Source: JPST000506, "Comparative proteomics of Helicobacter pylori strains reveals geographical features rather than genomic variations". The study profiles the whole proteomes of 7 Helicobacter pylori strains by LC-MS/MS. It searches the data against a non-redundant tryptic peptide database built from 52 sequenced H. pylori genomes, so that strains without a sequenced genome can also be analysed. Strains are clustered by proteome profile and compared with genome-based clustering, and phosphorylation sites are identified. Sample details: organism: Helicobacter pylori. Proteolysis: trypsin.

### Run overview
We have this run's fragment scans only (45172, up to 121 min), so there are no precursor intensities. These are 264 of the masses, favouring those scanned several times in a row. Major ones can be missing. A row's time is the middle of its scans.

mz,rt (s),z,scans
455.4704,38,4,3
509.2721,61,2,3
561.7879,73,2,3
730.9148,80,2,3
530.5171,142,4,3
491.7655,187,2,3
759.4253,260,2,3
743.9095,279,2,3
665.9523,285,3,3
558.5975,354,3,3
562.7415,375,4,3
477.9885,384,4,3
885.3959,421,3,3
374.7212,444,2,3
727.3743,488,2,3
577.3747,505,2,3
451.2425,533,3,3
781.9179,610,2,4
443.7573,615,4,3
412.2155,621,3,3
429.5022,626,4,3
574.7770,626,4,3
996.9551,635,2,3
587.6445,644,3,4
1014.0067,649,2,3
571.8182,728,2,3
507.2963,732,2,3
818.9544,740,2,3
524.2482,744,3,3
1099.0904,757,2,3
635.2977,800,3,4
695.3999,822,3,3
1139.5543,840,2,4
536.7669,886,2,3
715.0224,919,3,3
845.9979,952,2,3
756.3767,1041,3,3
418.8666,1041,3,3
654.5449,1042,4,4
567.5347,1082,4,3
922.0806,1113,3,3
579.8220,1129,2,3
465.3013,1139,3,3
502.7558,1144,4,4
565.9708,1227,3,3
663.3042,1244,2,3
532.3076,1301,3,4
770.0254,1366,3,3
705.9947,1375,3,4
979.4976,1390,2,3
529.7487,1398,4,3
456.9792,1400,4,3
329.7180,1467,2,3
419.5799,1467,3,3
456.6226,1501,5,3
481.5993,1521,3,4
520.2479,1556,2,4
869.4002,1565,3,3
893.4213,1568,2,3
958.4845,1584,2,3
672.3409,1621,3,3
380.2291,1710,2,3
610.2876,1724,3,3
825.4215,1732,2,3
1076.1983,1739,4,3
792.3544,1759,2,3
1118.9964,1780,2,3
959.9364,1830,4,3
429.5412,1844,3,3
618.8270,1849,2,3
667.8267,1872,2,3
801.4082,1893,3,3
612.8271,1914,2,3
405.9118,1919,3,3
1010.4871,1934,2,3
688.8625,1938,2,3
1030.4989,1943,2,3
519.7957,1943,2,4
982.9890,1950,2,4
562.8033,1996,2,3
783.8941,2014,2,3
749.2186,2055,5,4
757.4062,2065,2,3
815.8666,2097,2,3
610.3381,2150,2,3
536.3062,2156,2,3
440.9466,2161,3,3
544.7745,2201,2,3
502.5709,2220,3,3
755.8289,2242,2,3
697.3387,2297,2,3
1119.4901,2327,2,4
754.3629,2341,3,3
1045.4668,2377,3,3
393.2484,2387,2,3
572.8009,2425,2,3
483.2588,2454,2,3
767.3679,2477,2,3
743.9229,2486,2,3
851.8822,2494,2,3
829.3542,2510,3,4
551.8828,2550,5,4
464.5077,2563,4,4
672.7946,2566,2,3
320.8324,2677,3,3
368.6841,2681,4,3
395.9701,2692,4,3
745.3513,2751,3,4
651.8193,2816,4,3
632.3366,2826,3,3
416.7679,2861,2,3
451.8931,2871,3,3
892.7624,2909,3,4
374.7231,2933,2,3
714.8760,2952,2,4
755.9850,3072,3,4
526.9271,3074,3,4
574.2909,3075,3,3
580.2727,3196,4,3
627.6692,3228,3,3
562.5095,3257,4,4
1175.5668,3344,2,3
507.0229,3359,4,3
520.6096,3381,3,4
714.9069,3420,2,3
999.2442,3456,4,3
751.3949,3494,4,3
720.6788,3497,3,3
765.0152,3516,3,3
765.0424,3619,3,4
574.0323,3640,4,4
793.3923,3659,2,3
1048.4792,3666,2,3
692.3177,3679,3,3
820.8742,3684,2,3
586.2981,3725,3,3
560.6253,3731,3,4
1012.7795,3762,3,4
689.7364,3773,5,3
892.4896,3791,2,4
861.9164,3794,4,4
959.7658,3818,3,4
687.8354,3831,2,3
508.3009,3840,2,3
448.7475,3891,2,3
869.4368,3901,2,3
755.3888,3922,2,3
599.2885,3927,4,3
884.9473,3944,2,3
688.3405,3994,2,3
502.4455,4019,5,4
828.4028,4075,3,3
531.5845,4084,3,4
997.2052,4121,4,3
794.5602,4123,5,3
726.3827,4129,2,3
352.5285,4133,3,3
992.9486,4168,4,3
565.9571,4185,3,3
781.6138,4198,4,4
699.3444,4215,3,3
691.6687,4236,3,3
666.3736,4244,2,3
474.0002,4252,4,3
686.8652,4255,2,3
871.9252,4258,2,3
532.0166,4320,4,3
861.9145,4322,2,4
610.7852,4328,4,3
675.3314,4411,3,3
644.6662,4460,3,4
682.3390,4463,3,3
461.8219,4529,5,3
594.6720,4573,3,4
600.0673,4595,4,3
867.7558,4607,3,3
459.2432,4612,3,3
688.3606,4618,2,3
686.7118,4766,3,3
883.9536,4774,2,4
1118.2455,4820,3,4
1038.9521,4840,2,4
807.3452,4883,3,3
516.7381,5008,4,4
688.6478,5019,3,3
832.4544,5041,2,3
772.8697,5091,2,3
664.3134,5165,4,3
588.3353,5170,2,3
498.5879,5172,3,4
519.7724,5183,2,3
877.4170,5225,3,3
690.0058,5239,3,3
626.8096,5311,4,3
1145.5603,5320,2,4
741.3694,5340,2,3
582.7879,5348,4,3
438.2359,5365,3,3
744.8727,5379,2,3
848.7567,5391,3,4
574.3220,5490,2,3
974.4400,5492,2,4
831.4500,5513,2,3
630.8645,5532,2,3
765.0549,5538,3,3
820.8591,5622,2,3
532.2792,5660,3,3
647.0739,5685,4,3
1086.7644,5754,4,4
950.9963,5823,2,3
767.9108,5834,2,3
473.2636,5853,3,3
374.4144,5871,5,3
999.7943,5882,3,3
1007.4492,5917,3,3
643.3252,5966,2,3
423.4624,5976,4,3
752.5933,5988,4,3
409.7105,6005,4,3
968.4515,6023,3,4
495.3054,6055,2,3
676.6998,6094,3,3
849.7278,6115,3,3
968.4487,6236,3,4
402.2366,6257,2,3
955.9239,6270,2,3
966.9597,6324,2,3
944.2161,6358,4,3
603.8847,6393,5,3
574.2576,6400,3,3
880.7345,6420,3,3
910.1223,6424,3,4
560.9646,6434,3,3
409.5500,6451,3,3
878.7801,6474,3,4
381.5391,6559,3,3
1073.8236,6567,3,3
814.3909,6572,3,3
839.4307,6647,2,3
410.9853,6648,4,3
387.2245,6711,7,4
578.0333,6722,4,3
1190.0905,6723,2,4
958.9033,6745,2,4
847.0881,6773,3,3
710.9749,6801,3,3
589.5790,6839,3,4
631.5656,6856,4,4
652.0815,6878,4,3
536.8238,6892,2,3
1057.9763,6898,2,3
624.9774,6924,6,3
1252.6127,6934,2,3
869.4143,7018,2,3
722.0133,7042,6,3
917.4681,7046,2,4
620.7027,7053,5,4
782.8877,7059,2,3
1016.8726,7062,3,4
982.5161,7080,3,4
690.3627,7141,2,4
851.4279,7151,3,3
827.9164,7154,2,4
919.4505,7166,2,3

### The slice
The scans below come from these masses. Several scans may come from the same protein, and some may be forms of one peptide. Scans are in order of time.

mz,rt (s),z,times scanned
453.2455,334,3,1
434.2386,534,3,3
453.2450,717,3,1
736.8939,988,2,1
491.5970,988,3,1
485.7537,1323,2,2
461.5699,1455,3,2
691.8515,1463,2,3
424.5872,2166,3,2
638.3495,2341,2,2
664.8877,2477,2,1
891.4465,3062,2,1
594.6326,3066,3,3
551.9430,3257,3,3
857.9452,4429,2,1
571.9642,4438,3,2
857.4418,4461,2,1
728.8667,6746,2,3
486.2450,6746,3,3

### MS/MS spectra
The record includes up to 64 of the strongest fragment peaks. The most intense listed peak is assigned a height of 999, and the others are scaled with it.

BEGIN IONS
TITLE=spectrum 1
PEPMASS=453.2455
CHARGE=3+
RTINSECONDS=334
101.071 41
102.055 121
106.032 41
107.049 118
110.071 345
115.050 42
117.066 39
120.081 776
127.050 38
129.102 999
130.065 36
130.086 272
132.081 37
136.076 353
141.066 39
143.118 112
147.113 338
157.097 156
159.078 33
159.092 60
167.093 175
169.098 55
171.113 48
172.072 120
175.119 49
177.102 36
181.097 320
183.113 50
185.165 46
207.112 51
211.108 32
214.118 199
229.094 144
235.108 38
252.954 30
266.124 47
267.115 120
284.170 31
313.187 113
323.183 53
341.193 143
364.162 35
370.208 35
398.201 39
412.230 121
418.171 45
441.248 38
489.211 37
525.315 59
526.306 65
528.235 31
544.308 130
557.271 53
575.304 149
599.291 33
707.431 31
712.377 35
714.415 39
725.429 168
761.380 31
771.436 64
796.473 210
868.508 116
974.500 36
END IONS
Hits:
#1 VGGNYAASLLAH[Carbamidomethyl]K: likely
Source protein: Branched-chain-amino-acid aminotransferase (ilvE, Q9ZJF1), if the peptide is right
Assignments:
- y1 +K, 147.113
- y2 +H[Carbamidomethyl], 341.193
- y3 +A, 412.230
- y4 +L, 525.315
- y6 +SL, 725.429
- y7 +A, 796.473
- b2 +VG, 157.097
- b3 +G, 214.118
- y1-NH3, 130.086
- y2-H2O, 323.183
- a2, 129.102
- internal GG, 115.050
- internal AS-H2O, 141.066
- internal AS, 159.078
- internal GN, 172.072
- internal YA-CO, 207.112
- internal GGN, 229.094
- internal YA, 235.108
- internal AH[Carbamidomethyl], 266.124
- immonium H, 110.071
- immonium Y, 136.076

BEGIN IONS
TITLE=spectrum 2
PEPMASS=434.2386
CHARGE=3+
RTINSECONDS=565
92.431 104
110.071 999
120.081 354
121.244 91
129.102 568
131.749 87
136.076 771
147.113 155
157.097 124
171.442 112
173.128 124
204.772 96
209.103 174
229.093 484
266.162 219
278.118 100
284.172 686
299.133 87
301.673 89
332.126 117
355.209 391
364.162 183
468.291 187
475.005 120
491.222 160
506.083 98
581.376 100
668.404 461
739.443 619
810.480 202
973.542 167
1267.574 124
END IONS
Hits:
#1 VGGNYAASLLAHK: confident
Source protein: Branched-chain-amino-acid aminotransferase (ilvE, Q9ZJF1)
Assignments:
- y1 +K, 147.113
- y2 +H, 284.172
- y3 +A, 355.209
- y4 +L, 468.291
- y5 +L, 581.376
- y6 +S, 668.404
- y7 +A, 739.443
- y8 +A, 810.480
- y9 +Y, 973.542
- b2 +VG, 157.097
- b5 +GNY, 491.222
- y2-H2O, 266.162
- a2, 129.102
- internal AH, 209.103
- internal GGN, 229.093
- immonium H, 110.071
- immonium Y, 136.076

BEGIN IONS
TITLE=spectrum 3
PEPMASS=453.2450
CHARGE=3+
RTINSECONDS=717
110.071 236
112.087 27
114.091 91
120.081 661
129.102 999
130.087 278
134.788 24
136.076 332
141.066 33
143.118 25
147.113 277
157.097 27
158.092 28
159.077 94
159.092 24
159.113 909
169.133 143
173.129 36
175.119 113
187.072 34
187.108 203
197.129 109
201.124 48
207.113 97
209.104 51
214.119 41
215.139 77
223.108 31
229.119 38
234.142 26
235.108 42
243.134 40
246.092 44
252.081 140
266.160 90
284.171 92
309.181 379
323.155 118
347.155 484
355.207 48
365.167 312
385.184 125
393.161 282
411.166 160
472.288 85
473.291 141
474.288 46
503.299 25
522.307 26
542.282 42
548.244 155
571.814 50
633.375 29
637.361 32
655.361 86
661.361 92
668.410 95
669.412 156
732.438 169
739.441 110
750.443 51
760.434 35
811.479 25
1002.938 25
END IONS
Against scan 2, the neutral mass is about 57.02 Da heavier. Recurring here: that scan's y1, y2, y3, y6 and y7. Moved by the same mass: that scan's b2 to 214.119, b5 to 548.244.
Hits:
#1 [Carbamidomethyl]-VGGNYAASLLAHK: likely
Source protein: Branched-chain-amino-acid aminotransferase (ilvE, Q9ZJF1), if the peptide is right
Assignments:
- y1 +K, 147.113
- y2 +H, 284.171
- y3 +A, 355.207
- y6 +SLL, 668.410
- y7 +A, 739.441
- b1 +[Carbamidomethyl]-V, 157.097
- b2 +G, 214.119
- b4 +GN, 385.184
- b5 +Y, 548.244
- y1-NH3, 130.087
- y2-H2O, 266.160
- a1, 129.102
- immonium H, 110.071
- immonium Y, 136.076

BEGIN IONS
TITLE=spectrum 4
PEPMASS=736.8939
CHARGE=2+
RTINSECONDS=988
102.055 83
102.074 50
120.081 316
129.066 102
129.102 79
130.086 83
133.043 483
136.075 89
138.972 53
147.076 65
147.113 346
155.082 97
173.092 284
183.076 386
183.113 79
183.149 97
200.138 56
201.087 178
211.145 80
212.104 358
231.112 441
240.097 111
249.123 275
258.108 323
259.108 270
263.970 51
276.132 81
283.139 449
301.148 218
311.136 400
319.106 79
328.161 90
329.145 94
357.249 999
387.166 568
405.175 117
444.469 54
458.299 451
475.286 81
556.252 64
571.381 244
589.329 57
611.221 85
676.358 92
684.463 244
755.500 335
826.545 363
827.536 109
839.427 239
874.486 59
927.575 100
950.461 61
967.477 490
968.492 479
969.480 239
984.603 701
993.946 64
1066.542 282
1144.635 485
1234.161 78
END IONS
Hits:
#1 EAGAC[Carbamidomethyl]GTAAIITPIK: confident
Source protein: Branched-chain-amino-acid aminotransferase (ilvE, Q9ZJF1)
Assignments:
- y1 +K, 147.113
- y3 +PI, 357.249
- y4 +T, 458.299
- y5 +I, 571.381
- y6 +I, 684.463
- y7 +A, 755.500
- y8 +A, 826.545
- y10 +GT, 984.603
- y11 +C[Carbamidomethyl], 1144.635
- b2 +EA, 201.087
- b3 +G, 258.108
- b4 +A, 329.145
- y1-H2O, 129.102
- y1-NH3, 130.086
- b2-H2O, 183.076
- b3-H2O, 240.097
- b4-H2O, 311.136
- a1, 102.055
- a2, 173.092
- a4, 301.148
- internal AG, 129.066
- internal PI-CO, 183.149
- internal PI, 211.145
- internal C[Carbamidomethyl]GT, 319.106
- immonium C(cam), 133.043
Likely co-fragmented peptide: EFQVGAYSNQSIK (2+, m/z 735.86): b3 405.175, y4 475.286, y5 589.329, y6 676.358, y7 839.427, y9 967.477

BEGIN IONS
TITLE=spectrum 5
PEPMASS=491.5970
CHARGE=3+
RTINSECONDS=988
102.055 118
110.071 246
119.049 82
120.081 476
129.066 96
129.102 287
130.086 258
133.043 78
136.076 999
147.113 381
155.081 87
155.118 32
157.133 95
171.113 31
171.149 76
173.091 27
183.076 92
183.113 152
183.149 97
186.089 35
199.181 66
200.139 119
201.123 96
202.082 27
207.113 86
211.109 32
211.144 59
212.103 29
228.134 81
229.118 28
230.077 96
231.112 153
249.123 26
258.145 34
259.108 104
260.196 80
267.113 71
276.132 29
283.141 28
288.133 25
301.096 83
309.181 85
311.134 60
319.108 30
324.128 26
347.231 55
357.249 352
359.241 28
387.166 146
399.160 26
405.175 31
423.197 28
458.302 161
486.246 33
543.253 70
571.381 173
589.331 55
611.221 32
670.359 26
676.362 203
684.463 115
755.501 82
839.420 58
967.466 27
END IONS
The same neutral mass as scan 4, in a different charge state and at about the same time. Shared peaks include scan 4's y1, y3, y4, y5, y6 and y7.
Hits:
#1 EAGAC[Carbamidomethyl]GTAAIITPIK: confident
Source protein: Branched-chain-amino-acid aminotransferase (ilvE, Q9ZJF1)
Assignments:
- y1 +K, 147.113
- y2 +I, 260.196
- y3 +P, 357.249
- y4 +T, 458.302
- y5 +I, 571.381
- y6 +I, 684.463
- y7 +A, 755.501
- y1-H2O, 129.102
- y1-NH3, 130.086
- b2-H2O, 183.076
- b4-H2O, 311.134
- a1, 102.055
- a2, 173.091
- internal C[Carbamidomethyl]GT-H2O, 301.096
- internal C[Carbamidomethyl]GT, 319.108
- immonium C(cam), 133.043
Likely co-fragmented peptide: EFQVGAYSNQSIK (3+, m/z 490.91): y3 347.231, b3 405.175, y5 589.331, y6 676.362, y7 839.420

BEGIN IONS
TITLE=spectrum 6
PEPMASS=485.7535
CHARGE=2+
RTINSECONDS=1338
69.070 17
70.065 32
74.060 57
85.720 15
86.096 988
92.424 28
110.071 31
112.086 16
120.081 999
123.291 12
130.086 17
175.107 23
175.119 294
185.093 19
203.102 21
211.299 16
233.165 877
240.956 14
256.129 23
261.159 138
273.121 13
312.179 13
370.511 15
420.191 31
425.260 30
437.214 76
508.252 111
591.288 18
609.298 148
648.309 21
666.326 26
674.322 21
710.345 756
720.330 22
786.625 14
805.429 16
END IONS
Hits:
#1 FITTAFDR: confident
Source protein: Branched-chain-amino-acid aminotransferase (ilvE, Q9ZJF1)
Assignments:
- y1 +R, 175.119
- y3 +FD, 437.214
- y4 +A, 508.252
- y5 +T, 609.298
- y6 +T, 710.345
- b2 +FI, 261.159
- y2-NH3, 273.121
- y3-NH3, 420.191
- y5-H2O, 591.288
- a2, 233.165
- internal TT-CO, 175.107
- internal TT-H2O, 185.093
- internal TT, 203.102
- immonium T, 74.060
- immonium L/I, 86.096
- immonium R-NH3, 112.086
- immonium F, 120.081

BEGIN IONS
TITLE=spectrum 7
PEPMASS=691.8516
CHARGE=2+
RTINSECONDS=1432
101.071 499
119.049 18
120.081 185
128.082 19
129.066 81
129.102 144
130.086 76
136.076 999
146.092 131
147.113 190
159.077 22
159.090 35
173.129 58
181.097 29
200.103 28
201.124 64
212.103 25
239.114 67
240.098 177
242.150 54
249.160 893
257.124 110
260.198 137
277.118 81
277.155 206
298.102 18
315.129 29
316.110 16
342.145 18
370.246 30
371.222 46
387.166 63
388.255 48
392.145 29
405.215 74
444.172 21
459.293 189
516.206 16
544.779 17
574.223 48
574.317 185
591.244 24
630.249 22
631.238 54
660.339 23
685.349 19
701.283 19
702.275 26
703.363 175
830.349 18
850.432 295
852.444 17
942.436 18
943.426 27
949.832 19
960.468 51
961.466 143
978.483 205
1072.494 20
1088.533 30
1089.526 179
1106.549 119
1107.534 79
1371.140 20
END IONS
Hits:
#1 YIQQFEDAQLK: confident
Source protein: Large ribosomal subunit protein bL19 (rplS, P56044)
Assignments:
- y1 +K, 147.113
- y2 +L, 260.198
- y3 +Q, 388.255
- y4 +A, 459.293
- y5 +D, 574.317
- y6 +E, 703.363
- y7 +F, 850.432
- y8 +Q, 978.483
- y9 +Q, 1106.549
- b2 +YI, 277.155
- b3 +Q, 405.215
- y1-H2O, 129.102
- y1-NH3, 130.086
- y3-H2O, 370.246
- y6-H2O, 685.349
- y8-NH3, 961.466
- y9-H2O, 1088.533
- y9-NH3, 1089.526
- y9-H2O++, 544.779
- a2, 249.160
- internal AQ, 200.103
- internal IQ, 242.150
- internal QQ, 257.124
- internal FE, 277.118
- internal DAQ, 315.129
- internal FED, 392.145
- internal EDAQ, 444.172
- immonium Q, 101.071
- immonium F, 120.081
- immonium Y, 136.076

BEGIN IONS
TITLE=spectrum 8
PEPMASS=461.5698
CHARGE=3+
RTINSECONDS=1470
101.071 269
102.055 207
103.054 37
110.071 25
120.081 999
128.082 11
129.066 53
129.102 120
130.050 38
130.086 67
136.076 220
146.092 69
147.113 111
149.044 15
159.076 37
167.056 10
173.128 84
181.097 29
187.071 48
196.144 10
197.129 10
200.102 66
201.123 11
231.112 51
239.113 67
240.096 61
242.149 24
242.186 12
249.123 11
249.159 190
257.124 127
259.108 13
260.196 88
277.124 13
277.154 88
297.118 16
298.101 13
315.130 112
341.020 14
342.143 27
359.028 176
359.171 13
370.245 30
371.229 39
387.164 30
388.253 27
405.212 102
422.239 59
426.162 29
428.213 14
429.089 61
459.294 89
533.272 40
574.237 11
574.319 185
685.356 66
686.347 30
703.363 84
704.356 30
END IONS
The same neutral mass as scan 7, in a different charge state. Recurring here: scan 7's b2, b3, y1, y2, y3, y4, y5 and y6.
Hits:
#1 YIQQFEDAQLK: confident
Source protein: Large ribosomal subunit protein bL19 (rplS, P56044)
Assignments:
- y1 +K, 147.113
- y2 +L, 260.196
- y3 +Q, 388.253
- y4 +A, 459.294
- y5 +D, 574.319
- y6 +E, 703.363
- b2 +YI, 277.154
- b3 +Q, 405.212
- b4 +Q, 533.272
- y1-H2O, 129.102
- y1-NH3, 130.086
- y2-H2O, 242.186
- y3-H2O, 370.245
- y3-NH3, 371.229
- y6-H2O, 685.356
- a2, 249.159
- internal DA-CO, 159.076
- internal DA, 187.071
- internal AQ, 200.102
- internal IQ, 242.149
- internal QQ, 257.124
- internal DAQ, 315.130
- internal DAQL, 428.213
- immonium Q, 101.071
- immonium E, 102.055
- immonium F, 120.081
- immonium Y, 136.076

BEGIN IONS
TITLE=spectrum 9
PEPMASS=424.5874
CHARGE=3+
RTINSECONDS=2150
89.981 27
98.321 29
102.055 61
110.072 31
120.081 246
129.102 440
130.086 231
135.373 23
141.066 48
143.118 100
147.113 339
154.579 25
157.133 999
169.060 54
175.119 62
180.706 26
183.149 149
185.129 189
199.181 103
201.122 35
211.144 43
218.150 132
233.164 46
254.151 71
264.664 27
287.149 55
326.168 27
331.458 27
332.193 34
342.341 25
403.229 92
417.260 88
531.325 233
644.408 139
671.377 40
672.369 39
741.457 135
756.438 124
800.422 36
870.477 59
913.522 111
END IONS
Hits:
#1 ALLFRPLENAK: confident
Source protein: Branched-chain-amino-acid aminotransferase (ilvE, Q9ZJF1)
Assignments:
- y1 +K, 147.113
- y2 +A, 218.150
- y3 +N, 332.193
- y6 +PLE, 671.377
- b2 +AL, 185.129
- y1-H2O, 129.102
- y1-NH3, 130.086
- y2-NH3, 201.122
- a2, 157.133
- internal PL-CO, 183.149
- internal PL, 211.144
- internal LFR, 417.260
- immonium E, 102.055
- immonium F, 120.081

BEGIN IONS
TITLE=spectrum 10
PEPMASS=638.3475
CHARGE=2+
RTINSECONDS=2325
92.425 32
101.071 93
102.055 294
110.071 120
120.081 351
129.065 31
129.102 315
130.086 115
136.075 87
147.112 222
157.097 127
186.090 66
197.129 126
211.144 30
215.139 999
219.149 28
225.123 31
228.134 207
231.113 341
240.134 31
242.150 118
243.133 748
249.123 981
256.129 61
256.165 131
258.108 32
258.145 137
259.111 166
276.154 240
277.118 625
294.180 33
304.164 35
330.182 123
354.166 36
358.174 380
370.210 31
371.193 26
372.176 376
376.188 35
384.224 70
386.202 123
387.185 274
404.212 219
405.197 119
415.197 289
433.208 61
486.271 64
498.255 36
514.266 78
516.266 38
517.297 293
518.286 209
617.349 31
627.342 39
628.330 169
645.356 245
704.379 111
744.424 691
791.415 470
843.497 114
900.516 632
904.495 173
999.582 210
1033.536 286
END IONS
Hits:
#1 EFVGVVQIQEK: probable
Source protein: Protoporphyrinogen IX oxidase (HP_1484, O26018) (or a close relative)
Assignments:
- y1 +K, 147.112
- y2 +E, 276.154
- y3 +Q, 404.212
- y4 +I, 517.297
- y5 +Q, 645.356
- y6 +V, 744.424
- y7 +V, 843.497
- y8 +G, 900.516
- y9 +V, 999.582
- b2 +EF, 277.118
- b3 +V, 376.188
- b4 +G, 433.208
- y1-H2O, 129.102
- y1-NH3, 130.086
- y2-H2O, 258.145
- y3-H2O, 386.202
- y3-NH3, 387.185
- y5-H2O, 627.342
- y5-NH3, 628.330
- b2-H2O, 259.111
- b3-H2O, 358.174
- b4-H2O, 415.197
- b5-H2O, 514.266
- a1, 102.055
- a2, 249.123
- internal VG, 157.097
- internal VQ, 228.134
- internal QI, 242.150
- internal VGV, 256.165
- internal QE, 258.108
- internal FVG, 304.164
- internal QIQ, 370.210
- internal IQE, 371.193
- internal GVVQ, 384.224
- immonium Q, 101.071
- immonium F, 120.081
Likely co-fragmented peptide: LEEISSVIEEK (2+, m/z 638.34): b2 243.133, b3 372.176, y3 405.197, y5 617.349, y6 704.379, y7 791.415, y8 904.495, y9 1033.536

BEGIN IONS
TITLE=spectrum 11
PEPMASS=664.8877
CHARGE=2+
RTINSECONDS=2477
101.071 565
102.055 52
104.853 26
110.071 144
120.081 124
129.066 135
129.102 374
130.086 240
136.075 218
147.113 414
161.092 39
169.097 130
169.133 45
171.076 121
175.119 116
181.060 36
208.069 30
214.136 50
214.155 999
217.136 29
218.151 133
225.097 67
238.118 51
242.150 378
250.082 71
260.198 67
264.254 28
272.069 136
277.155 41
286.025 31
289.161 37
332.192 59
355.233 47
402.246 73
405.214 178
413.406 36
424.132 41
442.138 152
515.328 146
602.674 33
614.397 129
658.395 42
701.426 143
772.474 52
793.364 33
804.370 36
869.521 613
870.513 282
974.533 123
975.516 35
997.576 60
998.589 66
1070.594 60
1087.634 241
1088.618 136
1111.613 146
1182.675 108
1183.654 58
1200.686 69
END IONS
Relative to scan 9, the neutral mass is about 57.02 Da heavier. The peaks in common include scan 9's y1, y2 and y3. Shifted by that mass: that scan's b2 to 242.150.
Hits:
#1 [Carbamidomethyl]-ALLFRPLENAK: probable
Source protein: Branched-chain-amino-acid aminotransferase (ilvE, Q9ZJF1)
Assignments:
- y1 +K, 147.113
- y2 +A, 218.151
- y3 +N, 332.192
- y8, 974.533
- y9 +L, 1087.634
- b1 +[Carbamidomethyl]-A, 129.066
- b2 +L, 242.150
- b3 +L, 355.233
- b5 +FR, 658.395
- b8 +PLE, 997.576
- b9 +N, 1111.613
- b10 +A, 1182.675
- y1-H2O, 129.102
- y1-NH3, 130.086
- y9-NH3, 1070.594
- a1, 101.071
- a2, 214.155
- immonium E, 102.055
- immonium F, 120.081

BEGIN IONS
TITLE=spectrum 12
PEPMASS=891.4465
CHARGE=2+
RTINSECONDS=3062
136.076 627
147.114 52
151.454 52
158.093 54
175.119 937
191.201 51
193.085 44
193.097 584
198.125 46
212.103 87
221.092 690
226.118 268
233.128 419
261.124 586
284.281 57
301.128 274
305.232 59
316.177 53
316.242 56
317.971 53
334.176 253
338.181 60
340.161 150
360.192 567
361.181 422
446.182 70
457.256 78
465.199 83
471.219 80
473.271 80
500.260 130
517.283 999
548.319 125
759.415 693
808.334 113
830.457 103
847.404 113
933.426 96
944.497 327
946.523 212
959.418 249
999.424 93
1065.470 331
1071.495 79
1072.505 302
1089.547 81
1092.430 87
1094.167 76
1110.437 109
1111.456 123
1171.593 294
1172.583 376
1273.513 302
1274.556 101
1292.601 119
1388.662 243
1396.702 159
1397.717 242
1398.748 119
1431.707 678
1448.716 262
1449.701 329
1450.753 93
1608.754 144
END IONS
Hits:
#1 GYIPYVIENTDRGER: confident
Source protein: ATP-dependent Clp protease proteolytic subunit (clpP, P56156)
Assignments:
- y1 +R, 175.119
- y3 +GE, 361.181
- y4 +R, 517.283
- y7 +NTD, 847.404
- y12, 1448.716
- b2 +GY, 221.092
- b3 +I, 334.176
- y1-NH3, 158.093
- y4-NH3, 500.260
- y8-NH3, 959.418
- y9-NH3, 1072.505
- a2, 193.097
- internal PY-CO, 233.128
- internal PY, 261.124
- internal PYV, 360.192
- immonium Y, 136.076
Likely co-fragmented peptide: HYYTDQSSQYPQNLNAPNPLYR (3+, m/z 890.42): b2 301.128, y2 338.181, y4 548.319, y6 759.415, y7 830.457, y8 944.497, b10 1273.513

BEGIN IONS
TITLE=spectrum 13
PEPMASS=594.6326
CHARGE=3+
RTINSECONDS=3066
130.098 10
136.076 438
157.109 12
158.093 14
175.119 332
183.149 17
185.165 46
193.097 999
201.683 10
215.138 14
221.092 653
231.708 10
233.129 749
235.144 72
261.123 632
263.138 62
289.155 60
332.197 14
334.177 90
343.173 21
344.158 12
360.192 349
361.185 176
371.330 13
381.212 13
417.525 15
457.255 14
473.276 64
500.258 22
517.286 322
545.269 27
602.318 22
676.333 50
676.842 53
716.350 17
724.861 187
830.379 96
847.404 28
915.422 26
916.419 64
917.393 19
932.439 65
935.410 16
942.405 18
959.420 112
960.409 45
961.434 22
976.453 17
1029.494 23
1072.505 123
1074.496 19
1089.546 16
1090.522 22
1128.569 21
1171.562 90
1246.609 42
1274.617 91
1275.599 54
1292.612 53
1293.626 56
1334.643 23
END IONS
Same neutral mass as scan 12, in a different charge state and at about the same time. Shared peaks include scan 12's b2, b3, y1, y3, y4 and y7.
Hits:
#1 GYIPYVIENTDRGER: confident
Source protein: ATP-dependent Clp protease proteolytic subunit (clpP, P56156)
Assignments:
- y1 +R, 175.119
- y3 +GE, 361.185
- y4 +R, 517.286
- y7 +NTD, 847.404
- y8 +E, 976.453
- y9 +I, 1089.546
- y9++, 545.269
- y11++ +YV, 676.333
- y12++ +P, 724.861
- b2 +GY, 221.092
- b3 +I, 334.177
- y1-H2O, 157.109
- y1-NH3, 158.093
- y3-H2O, 343.173
- y3-NH3, 344.158
- y4-NH3, 500.258
- y7-NH3, 830.379
- y8-NH3, 959.420
- y9-NH3, 1072.505
- y10-NH3, 1171.562
- y11-NH3, 1334.643
- y12-NH3++, 716.350
- a2, 193.097
- internal PY-CO, 233.129
- internal YV-CO, 235.144
- internal PY, 261.123
- internal YV, 263.138
- internal PYV, 360.192
- internal IPYV, 473.276
- internal PYVIE, 602.318
- immonium Y, 136.076

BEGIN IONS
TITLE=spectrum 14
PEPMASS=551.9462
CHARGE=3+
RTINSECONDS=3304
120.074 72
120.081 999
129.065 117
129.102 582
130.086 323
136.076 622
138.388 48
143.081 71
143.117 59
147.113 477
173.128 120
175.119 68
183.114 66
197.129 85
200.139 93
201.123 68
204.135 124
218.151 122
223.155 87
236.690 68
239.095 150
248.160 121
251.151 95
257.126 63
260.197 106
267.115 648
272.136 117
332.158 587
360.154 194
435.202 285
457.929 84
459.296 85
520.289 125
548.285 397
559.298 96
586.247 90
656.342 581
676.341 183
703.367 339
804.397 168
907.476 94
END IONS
Relative to scan 7, this peptide measures about 271.13 Da heavier. The peaks in common include that scan's y1, y2, y4 and y6. Moved by the same mass: that scan's b2 to 548.285 (b4 here), b3 to 676.341 (b5 here).
Hits:
#1 N[Deamidated]RYIQQFEDAQLK: confident
Source protein: Large ribosomal subunit protein bL19 (rplS, P56044)
Assignments:
- y1 +K, 147.113
- y2 +L, 260.197
- y4 +AQ, 459.296
- y6 +ED, 703.367
- b2 +N[Deamidated]R, 272.136
- b3 +Y, 435.202
- b4 +I, 548.285
- b5 +Q, 676.341
- b6 +Q, 804.397
- y1-H2O, 129.102
- y1-NH3, 130.086
- a4, 520.289
- internal QQ, 257.126
- immonium F, 120.081
- immonium Y, 136.076

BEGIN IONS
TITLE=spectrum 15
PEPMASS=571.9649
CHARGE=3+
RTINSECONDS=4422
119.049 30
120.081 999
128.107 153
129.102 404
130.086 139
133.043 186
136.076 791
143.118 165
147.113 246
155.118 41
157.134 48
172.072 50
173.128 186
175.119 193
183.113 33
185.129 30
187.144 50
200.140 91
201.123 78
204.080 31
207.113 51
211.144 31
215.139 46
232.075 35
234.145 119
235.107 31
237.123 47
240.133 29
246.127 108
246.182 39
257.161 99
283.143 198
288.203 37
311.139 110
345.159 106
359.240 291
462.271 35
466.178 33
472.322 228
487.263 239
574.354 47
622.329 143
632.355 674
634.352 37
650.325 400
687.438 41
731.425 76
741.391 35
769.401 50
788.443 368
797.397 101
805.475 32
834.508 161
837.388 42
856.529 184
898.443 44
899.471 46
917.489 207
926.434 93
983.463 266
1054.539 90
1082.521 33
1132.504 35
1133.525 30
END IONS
Hits:
#1 TRTQYFEGVC[Carbamidomethyl]IAIR: confident
Source protein: Large ribosomal subunit protein bL19 (rplS, P56044)
Assignments:
- y1 +R, 175.119
- y2 +I, 288.203
- y3 +A, 359.240
- y4 +I, 472.322
- y5 +C[Carbamidomethyl], 632.355
- y6 +V, 731.425
- y7 +G, 788.443
- y8 +E, 917.489
- b4, 487.263
- b5 +Y, 650.325
- b6 +F, 797.397
- b7 +E, 926.434
- b8 +G, 983.463
- b9 +V, 1082.521
- y8-H2O, 899.471
- a5, 622.329
- a6, 769.401
- a7, 898.443
- internal IA-CO, 157.134
- internal IA, 185.129
- internal YF-CO, 283.143
- internal YF, 311.139
- internal C[Carbamidomethyl]IA, 345.159
- immonium F, 120.081
- immonium C(cam), 133.043
- immonium Y, 136.076

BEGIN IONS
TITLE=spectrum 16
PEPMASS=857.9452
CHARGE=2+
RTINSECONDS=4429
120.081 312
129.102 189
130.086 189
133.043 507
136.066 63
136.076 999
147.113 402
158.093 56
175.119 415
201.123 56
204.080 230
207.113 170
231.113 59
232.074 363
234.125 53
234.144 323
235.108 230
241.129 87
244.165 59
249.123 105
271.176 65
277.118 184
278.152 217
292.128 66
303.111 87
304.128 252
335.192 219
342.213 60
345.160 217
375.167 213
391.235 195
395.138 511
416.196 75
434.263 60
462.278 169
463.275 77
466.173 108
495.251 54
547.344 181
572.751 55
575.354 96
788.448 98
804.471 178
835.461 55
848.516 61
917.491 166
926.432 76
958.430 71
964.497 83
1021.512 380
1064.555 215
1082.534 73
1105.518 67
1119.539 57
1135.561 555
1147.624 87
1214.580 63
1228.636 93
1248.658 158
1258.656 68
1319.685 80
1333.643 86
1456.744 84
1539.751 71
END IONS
Hits:
#1 TRTQYFEGVC[Carbamidomethyl]IAIR isolated at M+1: probable
Source protein: Large ribosomal subunit protein bL19 (rplS, P56044)
Assignments:
- y1 +R, 175.119
- y7, 788.448
- y8 +E, 917.491
- y9 +F, 1064.555
- y12 +TQY, 1456.744
- b7, 926.432
- b9 +GV, 1082.534
- b13, 1539.751
- y1-NH3, 158.093
- y2-NH3, 271.176
- y3-NH3, 342.213
- b2-NH3, 241.129
- internal C[Carbamidomethyl]IA, 345.160
- immonium F, 120.081
- immonium C(cam), 133.043
- immonium Y, 136.076

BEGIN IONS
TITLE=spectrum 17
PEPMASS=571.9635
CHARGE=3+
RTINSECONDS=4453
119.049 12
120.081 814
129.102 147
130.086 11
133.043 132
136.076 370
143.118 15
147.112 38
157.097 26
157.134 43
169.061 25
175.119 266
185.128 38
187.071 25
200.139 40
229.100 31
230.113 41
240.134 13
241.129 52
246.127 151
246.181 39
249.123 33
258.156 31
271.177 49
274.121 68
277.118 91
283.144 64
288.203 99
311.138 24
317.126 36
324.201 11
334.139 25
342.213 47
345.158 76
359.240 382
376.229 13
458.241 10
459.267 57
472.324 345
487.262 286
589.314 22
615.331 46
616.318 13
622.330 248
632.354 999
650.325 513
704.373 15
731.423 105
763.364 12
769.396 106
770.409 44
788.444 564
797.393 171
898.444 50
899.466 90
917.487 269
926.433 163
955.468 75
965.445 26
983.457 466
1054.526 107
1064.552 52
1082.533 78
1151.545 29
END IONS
The same precursor as scan 15. Recurring here: scan 15's y1, y2, y3, y4, y5, y6, y7 and y8.
Hits:
#1 TRTQYFEGVC[Carbamidomethyl]IAIR: confident
Source protein: Large ribosomal subunit protein bL19 (rplS, P56044)
Assignments:
- y1 +R, 175.119
- y2 +I, 288.203
- y3 +A, 359.240
- y4 +I, 472.324
- y5 +C[Carbamidomethyl], 632.354
- y6 +V, 731.423
- y7 +G, 788.444
- y8 +E, 917.487
- y9 +F, 1064.552
- b2 +TR, 258.156
- b4 +TQ, 487.262
- b5 +Y, 650.325
- b6 +F, 797.393
- b7 +E, 926.433
- b8 +G, 983.457
- b9 +V, 1082.533
- y2-NH3, 271.177
- y3-NH3, 342.213
- y5-NH3, 615.331
- b2-NH3, 241.129
- b8-H2O, 965.445
- a4, 459.267
- a5, 622.330
- a6, 769.396
- a7, 898.444
- a8, 955.468
- a9, 1054.526
- internal GV-CO, 129.102
- internal GV, 157.097
- internal IA-CO, 157.134
- internal EG-H2O, 169.061
- internal IA, 185.128
- internal EG, 187.071
- internal TQ, 230.113
- internal C[Carbamidomethyl]I-CO, 246.127
- internal FE-CO, 249.123
- internal C[Carbamidomethyl]I, 274.121
- internal FE, 277.118
- internal YF-CO, 283.144
- internal YF, 311.138
- internal GVC[Carbamidomethyl], 317.126
- internal FEG, 334.139
- internal C[Carbamidomethyl]IA, 345.158
- internal C[Carbamidomethyl]IAI, 458.241
- immonium F, 120.081
- immonium C(cam), 133.043
- immonium Y, 136.076

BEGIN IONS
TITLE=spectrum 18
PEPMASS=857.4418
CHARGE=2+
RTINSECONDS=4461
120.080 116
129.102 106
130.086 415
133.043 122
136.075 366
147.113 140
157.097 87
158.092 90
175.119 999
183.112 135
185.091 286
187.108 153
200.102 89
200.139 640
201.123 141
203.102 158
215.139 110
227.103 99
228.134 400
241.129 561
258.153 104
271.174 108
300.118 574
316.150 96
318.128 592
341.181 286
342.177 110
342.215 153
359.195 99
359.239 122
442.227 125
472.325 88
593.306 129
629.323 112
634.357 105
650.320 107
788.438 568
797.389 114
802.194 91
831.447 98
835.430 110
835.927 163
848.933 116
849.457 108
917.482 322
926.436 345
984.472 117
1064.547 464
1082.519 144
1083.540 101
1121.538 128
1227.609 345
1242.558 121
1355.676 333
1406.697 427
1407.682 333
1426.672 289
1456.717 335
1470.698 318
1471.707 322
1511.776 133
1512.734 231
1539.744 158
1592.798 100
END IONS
The same neutral mass as scan 17, at another charge and at about the same time. Shared peaks include that scan's b7, b9, y1, y3, y4, y7, y8 and y9.
Hits:
#1 TRTQYFEGVC[Carbamidomethyl]IAIR: confident
Source protein: Large ribosomal subunit protein bL19 (rplS, P56044)
Assignments:
- y1 +R, 175.119
- y3 +AI, 359.239
- y4 +I, 472.325
- y7 +GVC[Carbamidomethyl], 788.438
- y8 +E, 917.482
- y9 +F, 1064.547
- y10 +Y, 1227.609
- y11 +Q, 1355.676
- y12 +T, 1456.717
- b2 +TR, 258.153
- b5 +TQY, 650.320
- b6 +F, 797.389
- b7 +E, 926.436
- b9 +GV, 1082.519
- b10 +C[Carbamidomethyl], 1242.558
- b12 +IA, 1426.672
- b13 +I, 1539.744
- y1-NH3, 158.092
- y2-NH3, 271.174
- y3-NH3, 342.215
- b2-NH3, 241.129
- b3-NH3, 342.177
- p-NH3++, 848.933
- internal GV-CO, 129.102
- internal GV, 157.097
- immonium F, 120.080
- immonium C(cam), 133.043
- immonium Y, 136.075

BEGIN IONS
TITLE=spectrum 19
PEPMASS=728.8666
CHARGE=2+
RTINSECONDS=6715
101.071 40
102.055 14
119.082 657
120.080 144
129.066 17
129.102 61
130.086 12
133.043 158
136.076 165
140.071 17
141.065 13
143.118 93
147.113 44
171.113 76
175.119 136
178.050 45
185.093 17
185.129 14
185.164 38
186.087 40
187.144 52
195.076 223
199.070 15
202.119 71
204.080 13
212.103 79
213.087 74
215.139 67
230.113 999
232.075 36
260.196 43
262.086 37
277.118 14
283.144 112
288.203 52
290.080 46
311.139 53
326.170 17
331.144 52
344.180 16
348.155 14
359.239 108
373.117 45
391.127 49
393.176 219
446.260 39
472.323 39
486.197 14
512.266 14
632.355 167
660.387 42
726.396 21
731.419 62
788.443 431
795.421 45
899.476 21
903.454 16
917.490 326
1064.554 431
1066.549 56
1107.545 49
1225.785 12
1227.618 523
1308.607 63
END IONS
Compared with scan 17, the neutral mass is about 257.15 Da lighter. Recurring here: scan 17's y2, y3, y4, y5, y6, y7, y8 and y9. Shifted by that mass: scan 17's b4 to 230.113 (b2 here), b5 to 393.176 (b3 here).
Hits:
#1 TQYFEGVC[Carbamidomethyl]IAIR: confident
Source protein: Large ribosomal subunit protein bL19 (rplS, P56044)
Assignments:
- y1 +R, 175.119
- y2 +I, 288.203
- y3 +A, 359.239
- y4 +I, 472.323
- y5 +C[Carbamidomethyl], 632.355
- y6 +V, 731.419
- y7 +G, 788.443
- y8 +E, 917.490
- y9 +F, 1064.554
- y10 +Y, 1227.618
- b2 +TQ, 230.113
- b3 +Y, 393.176
- y8-H2O, 899.476
- b2-H2O, 212.103
- b2-NH3, 213.087
- a2, 202.119
- internal IA, 185.129
- internal FE, 277.118
- internal YF-CO, 283.144
- internal YF, 311.139
- immonium Q, 101.071
- immonium E, 102.055
- immonium F, 120.080
- immonium C(cam), 133.043
- immonium Y, 136.076

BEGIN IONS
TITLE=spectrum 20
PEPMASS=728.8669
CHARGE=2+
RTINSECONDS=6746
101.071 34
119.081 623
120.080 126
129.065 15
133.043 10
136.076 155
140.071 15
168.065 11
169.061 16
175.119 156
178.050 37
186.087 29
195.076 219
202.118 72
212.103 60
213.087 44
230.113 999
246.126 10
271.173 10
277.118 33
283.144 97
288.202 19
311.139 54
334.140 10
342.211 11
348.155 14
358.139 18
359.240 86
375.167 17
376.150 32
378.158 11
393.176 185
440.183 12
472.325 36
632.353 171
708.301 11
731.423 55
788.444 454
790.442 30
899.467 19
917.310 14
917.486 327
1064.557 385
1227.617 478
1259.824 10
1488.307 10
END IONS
The same precursor as scan 19. Shared peaks include scan 19's y3, y4, y5, y6, y7, y8, y9 and y10.
Hits:
#1 TQYFEGVC[Carbamidomethyl]IAIR: confident
Source protein: Large ribosomal subunit protein bL19 (rplS, P56044)
Assignments:
- y1 +R, 175.119
- y2 +I, 288.202
- y3 +A, 359.240
- y4 +I, 472.325
- y5 +C[Carbamidomethyl], 632.353
- y6 +V, 731.423
- y7 +G, 788.444
- y8 +E, 917.486
- y9 +F, 1064.557
- y10 +Y, 1227.617
- b2 +TQ, 230.113
- b3 +Y, 393.176
- y2-NH3, 271.173
- y3-NH3, 342.211
- b2-H2O, 212.103
- b2-NH3, 213.087
- b3-H2O, 375.167
- b3-NH3, 376.150
- b6-H2O, 708.301
- a2, 202.118
- internal FE, 277.118
- internal YF-CO, 283.144
- internal YF, 311.139
- internal FEG, 334.140
- internal YFE, 440.183
- immonium Q, 101.071
- immonium F, 120.080
- immonium C(cam), 133.043
- immonium Y, 136.076

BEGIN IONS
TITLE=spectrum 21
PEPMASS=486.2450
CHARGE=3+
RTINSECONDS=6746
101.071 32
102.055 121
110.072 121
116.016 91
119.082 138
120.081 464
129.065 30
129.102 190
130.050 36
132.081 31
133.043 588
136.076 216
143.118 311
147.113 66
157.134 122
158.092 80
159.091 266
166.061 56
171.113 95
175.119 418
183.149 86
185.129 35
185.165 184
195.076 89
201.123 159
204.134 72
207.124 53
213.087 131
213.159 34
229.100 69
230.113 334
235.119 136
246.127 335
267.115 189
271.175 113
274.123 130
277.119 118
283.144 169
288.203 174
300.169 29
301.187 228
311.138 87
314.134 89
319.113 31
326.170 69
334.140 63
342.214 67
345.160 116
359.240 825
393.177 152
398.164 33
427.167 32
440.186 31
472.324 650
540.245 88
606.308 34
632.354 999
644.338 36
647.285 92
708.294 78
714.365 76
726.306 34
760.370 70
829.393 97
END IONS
Same neutral mass as scan 19, in a different charge state. Shared peaks include that scan's b2, b3, y1, y2, y3, y4 and y5.
Hits:
#1 TQYFEGVC[Carbamidomethyl]IAIR: confident
Source protein: Large ribosomal subunit protein bL19 (rplS, P56044)
Assignments:
- y1 +R, 175.119
- y2 +I, 288.203
- y3 +A, 359.240
- y4 +I, 472.324
- y5 +C[Carbamidomethyl], 632.354
- b2 +TQ, 230.113
- b3 +Y, 393.177
- b4 +F, 540.245
- b6 +EG, 726.306
- y1-NH3, 158.092
- y2-NH3, 271.175
- y3-NH3, 342.214
- b2-NH3, 213.087
- b6-H2O, 708.294
- internal IA-CO, 157.134
- internal IA, 185.129
- internal C[Carbamidomethyl]I-CO, 246.127
- internal C[Carbamidomethyl]I, 274.123
- internal FE, 277.119
- internal YF-CO, 283.144
- internal YF, 311.138
- internal FEG, 334.140
- internal C[Carbamidomethyl]IA, 345.160
- immonium Q, 101.071
- immonium E, 102.055
- immonium F, 120.081
- immonium C(cam), 133.043
- immonium Y, 136.076

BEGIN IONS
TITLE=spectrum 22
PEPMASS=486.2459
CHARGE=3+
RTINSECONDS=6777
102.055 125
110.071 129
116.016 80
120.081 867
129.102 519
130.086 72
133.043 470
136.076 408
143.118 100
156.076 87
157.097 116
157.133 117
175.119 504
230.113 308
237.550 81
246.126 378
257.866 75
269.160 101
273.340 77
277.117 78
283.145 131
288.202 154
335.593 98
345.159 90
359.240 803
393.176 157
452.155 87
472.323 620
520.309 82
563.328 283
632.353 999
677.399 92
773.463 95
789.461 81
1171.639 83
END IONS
The same precursor as scan 21. Shared peaks include scan 21's b2, b3, y1, y2, y3, y4 and y5.
Hits:
#1 TQYFEGVC[Carbamidomethyl]IAIR: confident
Source protein: Large ribosomal subunit protein bL19 (rplS, P56044)
Assignments:
- y1 +R, 175.119
- y2 +I, 288.202
- y3 +A, 359.240
- y4 +I, 472.323
- y5 +C[Carbamidomethyl], 632.353
- b2 +TQ, 230.113
- b3 +Y, 393.176
- internal GV-CO, 129.102
- internal GV, 157.097
- internal FE, 277.117
- internal C[Carbamidomethyl]IA, 345.159
- immonium E, 102.055
- immonium F, 120.081
- immonium C(cam), 133.043
- immonium Y, 136.076

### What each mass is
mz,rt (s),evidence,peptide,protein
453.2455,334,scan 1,VGGNYAASLLAH[Carbamidomethyl]K (uncertain),"ilvE, if the peptide is right"
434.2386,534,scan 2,VGGNYAASLLAHK,ilvE
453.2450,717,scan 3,[Carbamidomethyl]-VGGNYAASLLAHK (uncertain),"ilvE, if the peptide is right"
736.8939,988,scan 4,EAGAC[Carbamidomethyl]GTAAIITPIK,ilvE
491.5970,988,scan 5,EAGAC[Carbamidomethyl]GTAAIITPIK,ilvE
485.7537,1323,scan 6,FITTAFDR,ilvE
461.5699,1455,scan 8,YIQQFEDAQLK,rplS
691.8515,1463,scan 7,YIQQFEDAQLK,rplS
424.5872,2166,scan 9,ALLFRPLENAK,ilvE
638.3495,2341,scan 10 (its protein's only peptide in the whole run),EFVGVVQIQEK,HP_1484 (or a close relative) (rests on one peptide)
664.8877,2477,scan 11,[Carbamidomethyl]-ALLFRPLENAK,ilvE
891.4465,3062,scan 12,GYIPYVIENTDRGER,clpP
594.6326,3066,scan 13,GYIPYVIENTDRGER,clpP
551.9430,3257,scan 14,N[Deamidated]RYIQQFEDAQLK,rplS
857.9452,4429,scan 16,TRTQYFEGVC[Carbamidomethyl]IAIR isolated at M+1,rplS
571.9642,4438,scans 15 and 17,TRTQYFEGVC[Carbamidomethyl]IAIR,rplS
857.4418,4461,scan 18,TRTQYFEGVC[Carbamidomethyl]IAIR,rplS
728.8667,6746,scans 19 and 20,TQYFEGVC[Carbamidomethyl]IAIR,rplS
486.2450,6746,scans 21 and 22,TQYFEGVC[Carbamidomethyl]IAIR,rplS

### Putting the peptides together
- Scans 2, 4, 5, 6, 9 and 11: 4 peptides of Branched-chain-amino-acid aminotransferase (ilvE, Q9ZJF1). These scans cover residues 72-82, 170-177, 188-200 and 282-296 of its 340 residues. Scans 1 and 3 may belong here too.
- Scans 7, 8, 14, 15, 16, 17, 18, 19, 20, 21 and 22: 4 peptides of Large ribosomal subunit protein bL19 (rplS, P56044). These scans cover residues 3-15 and 40-53 of its 118 residues.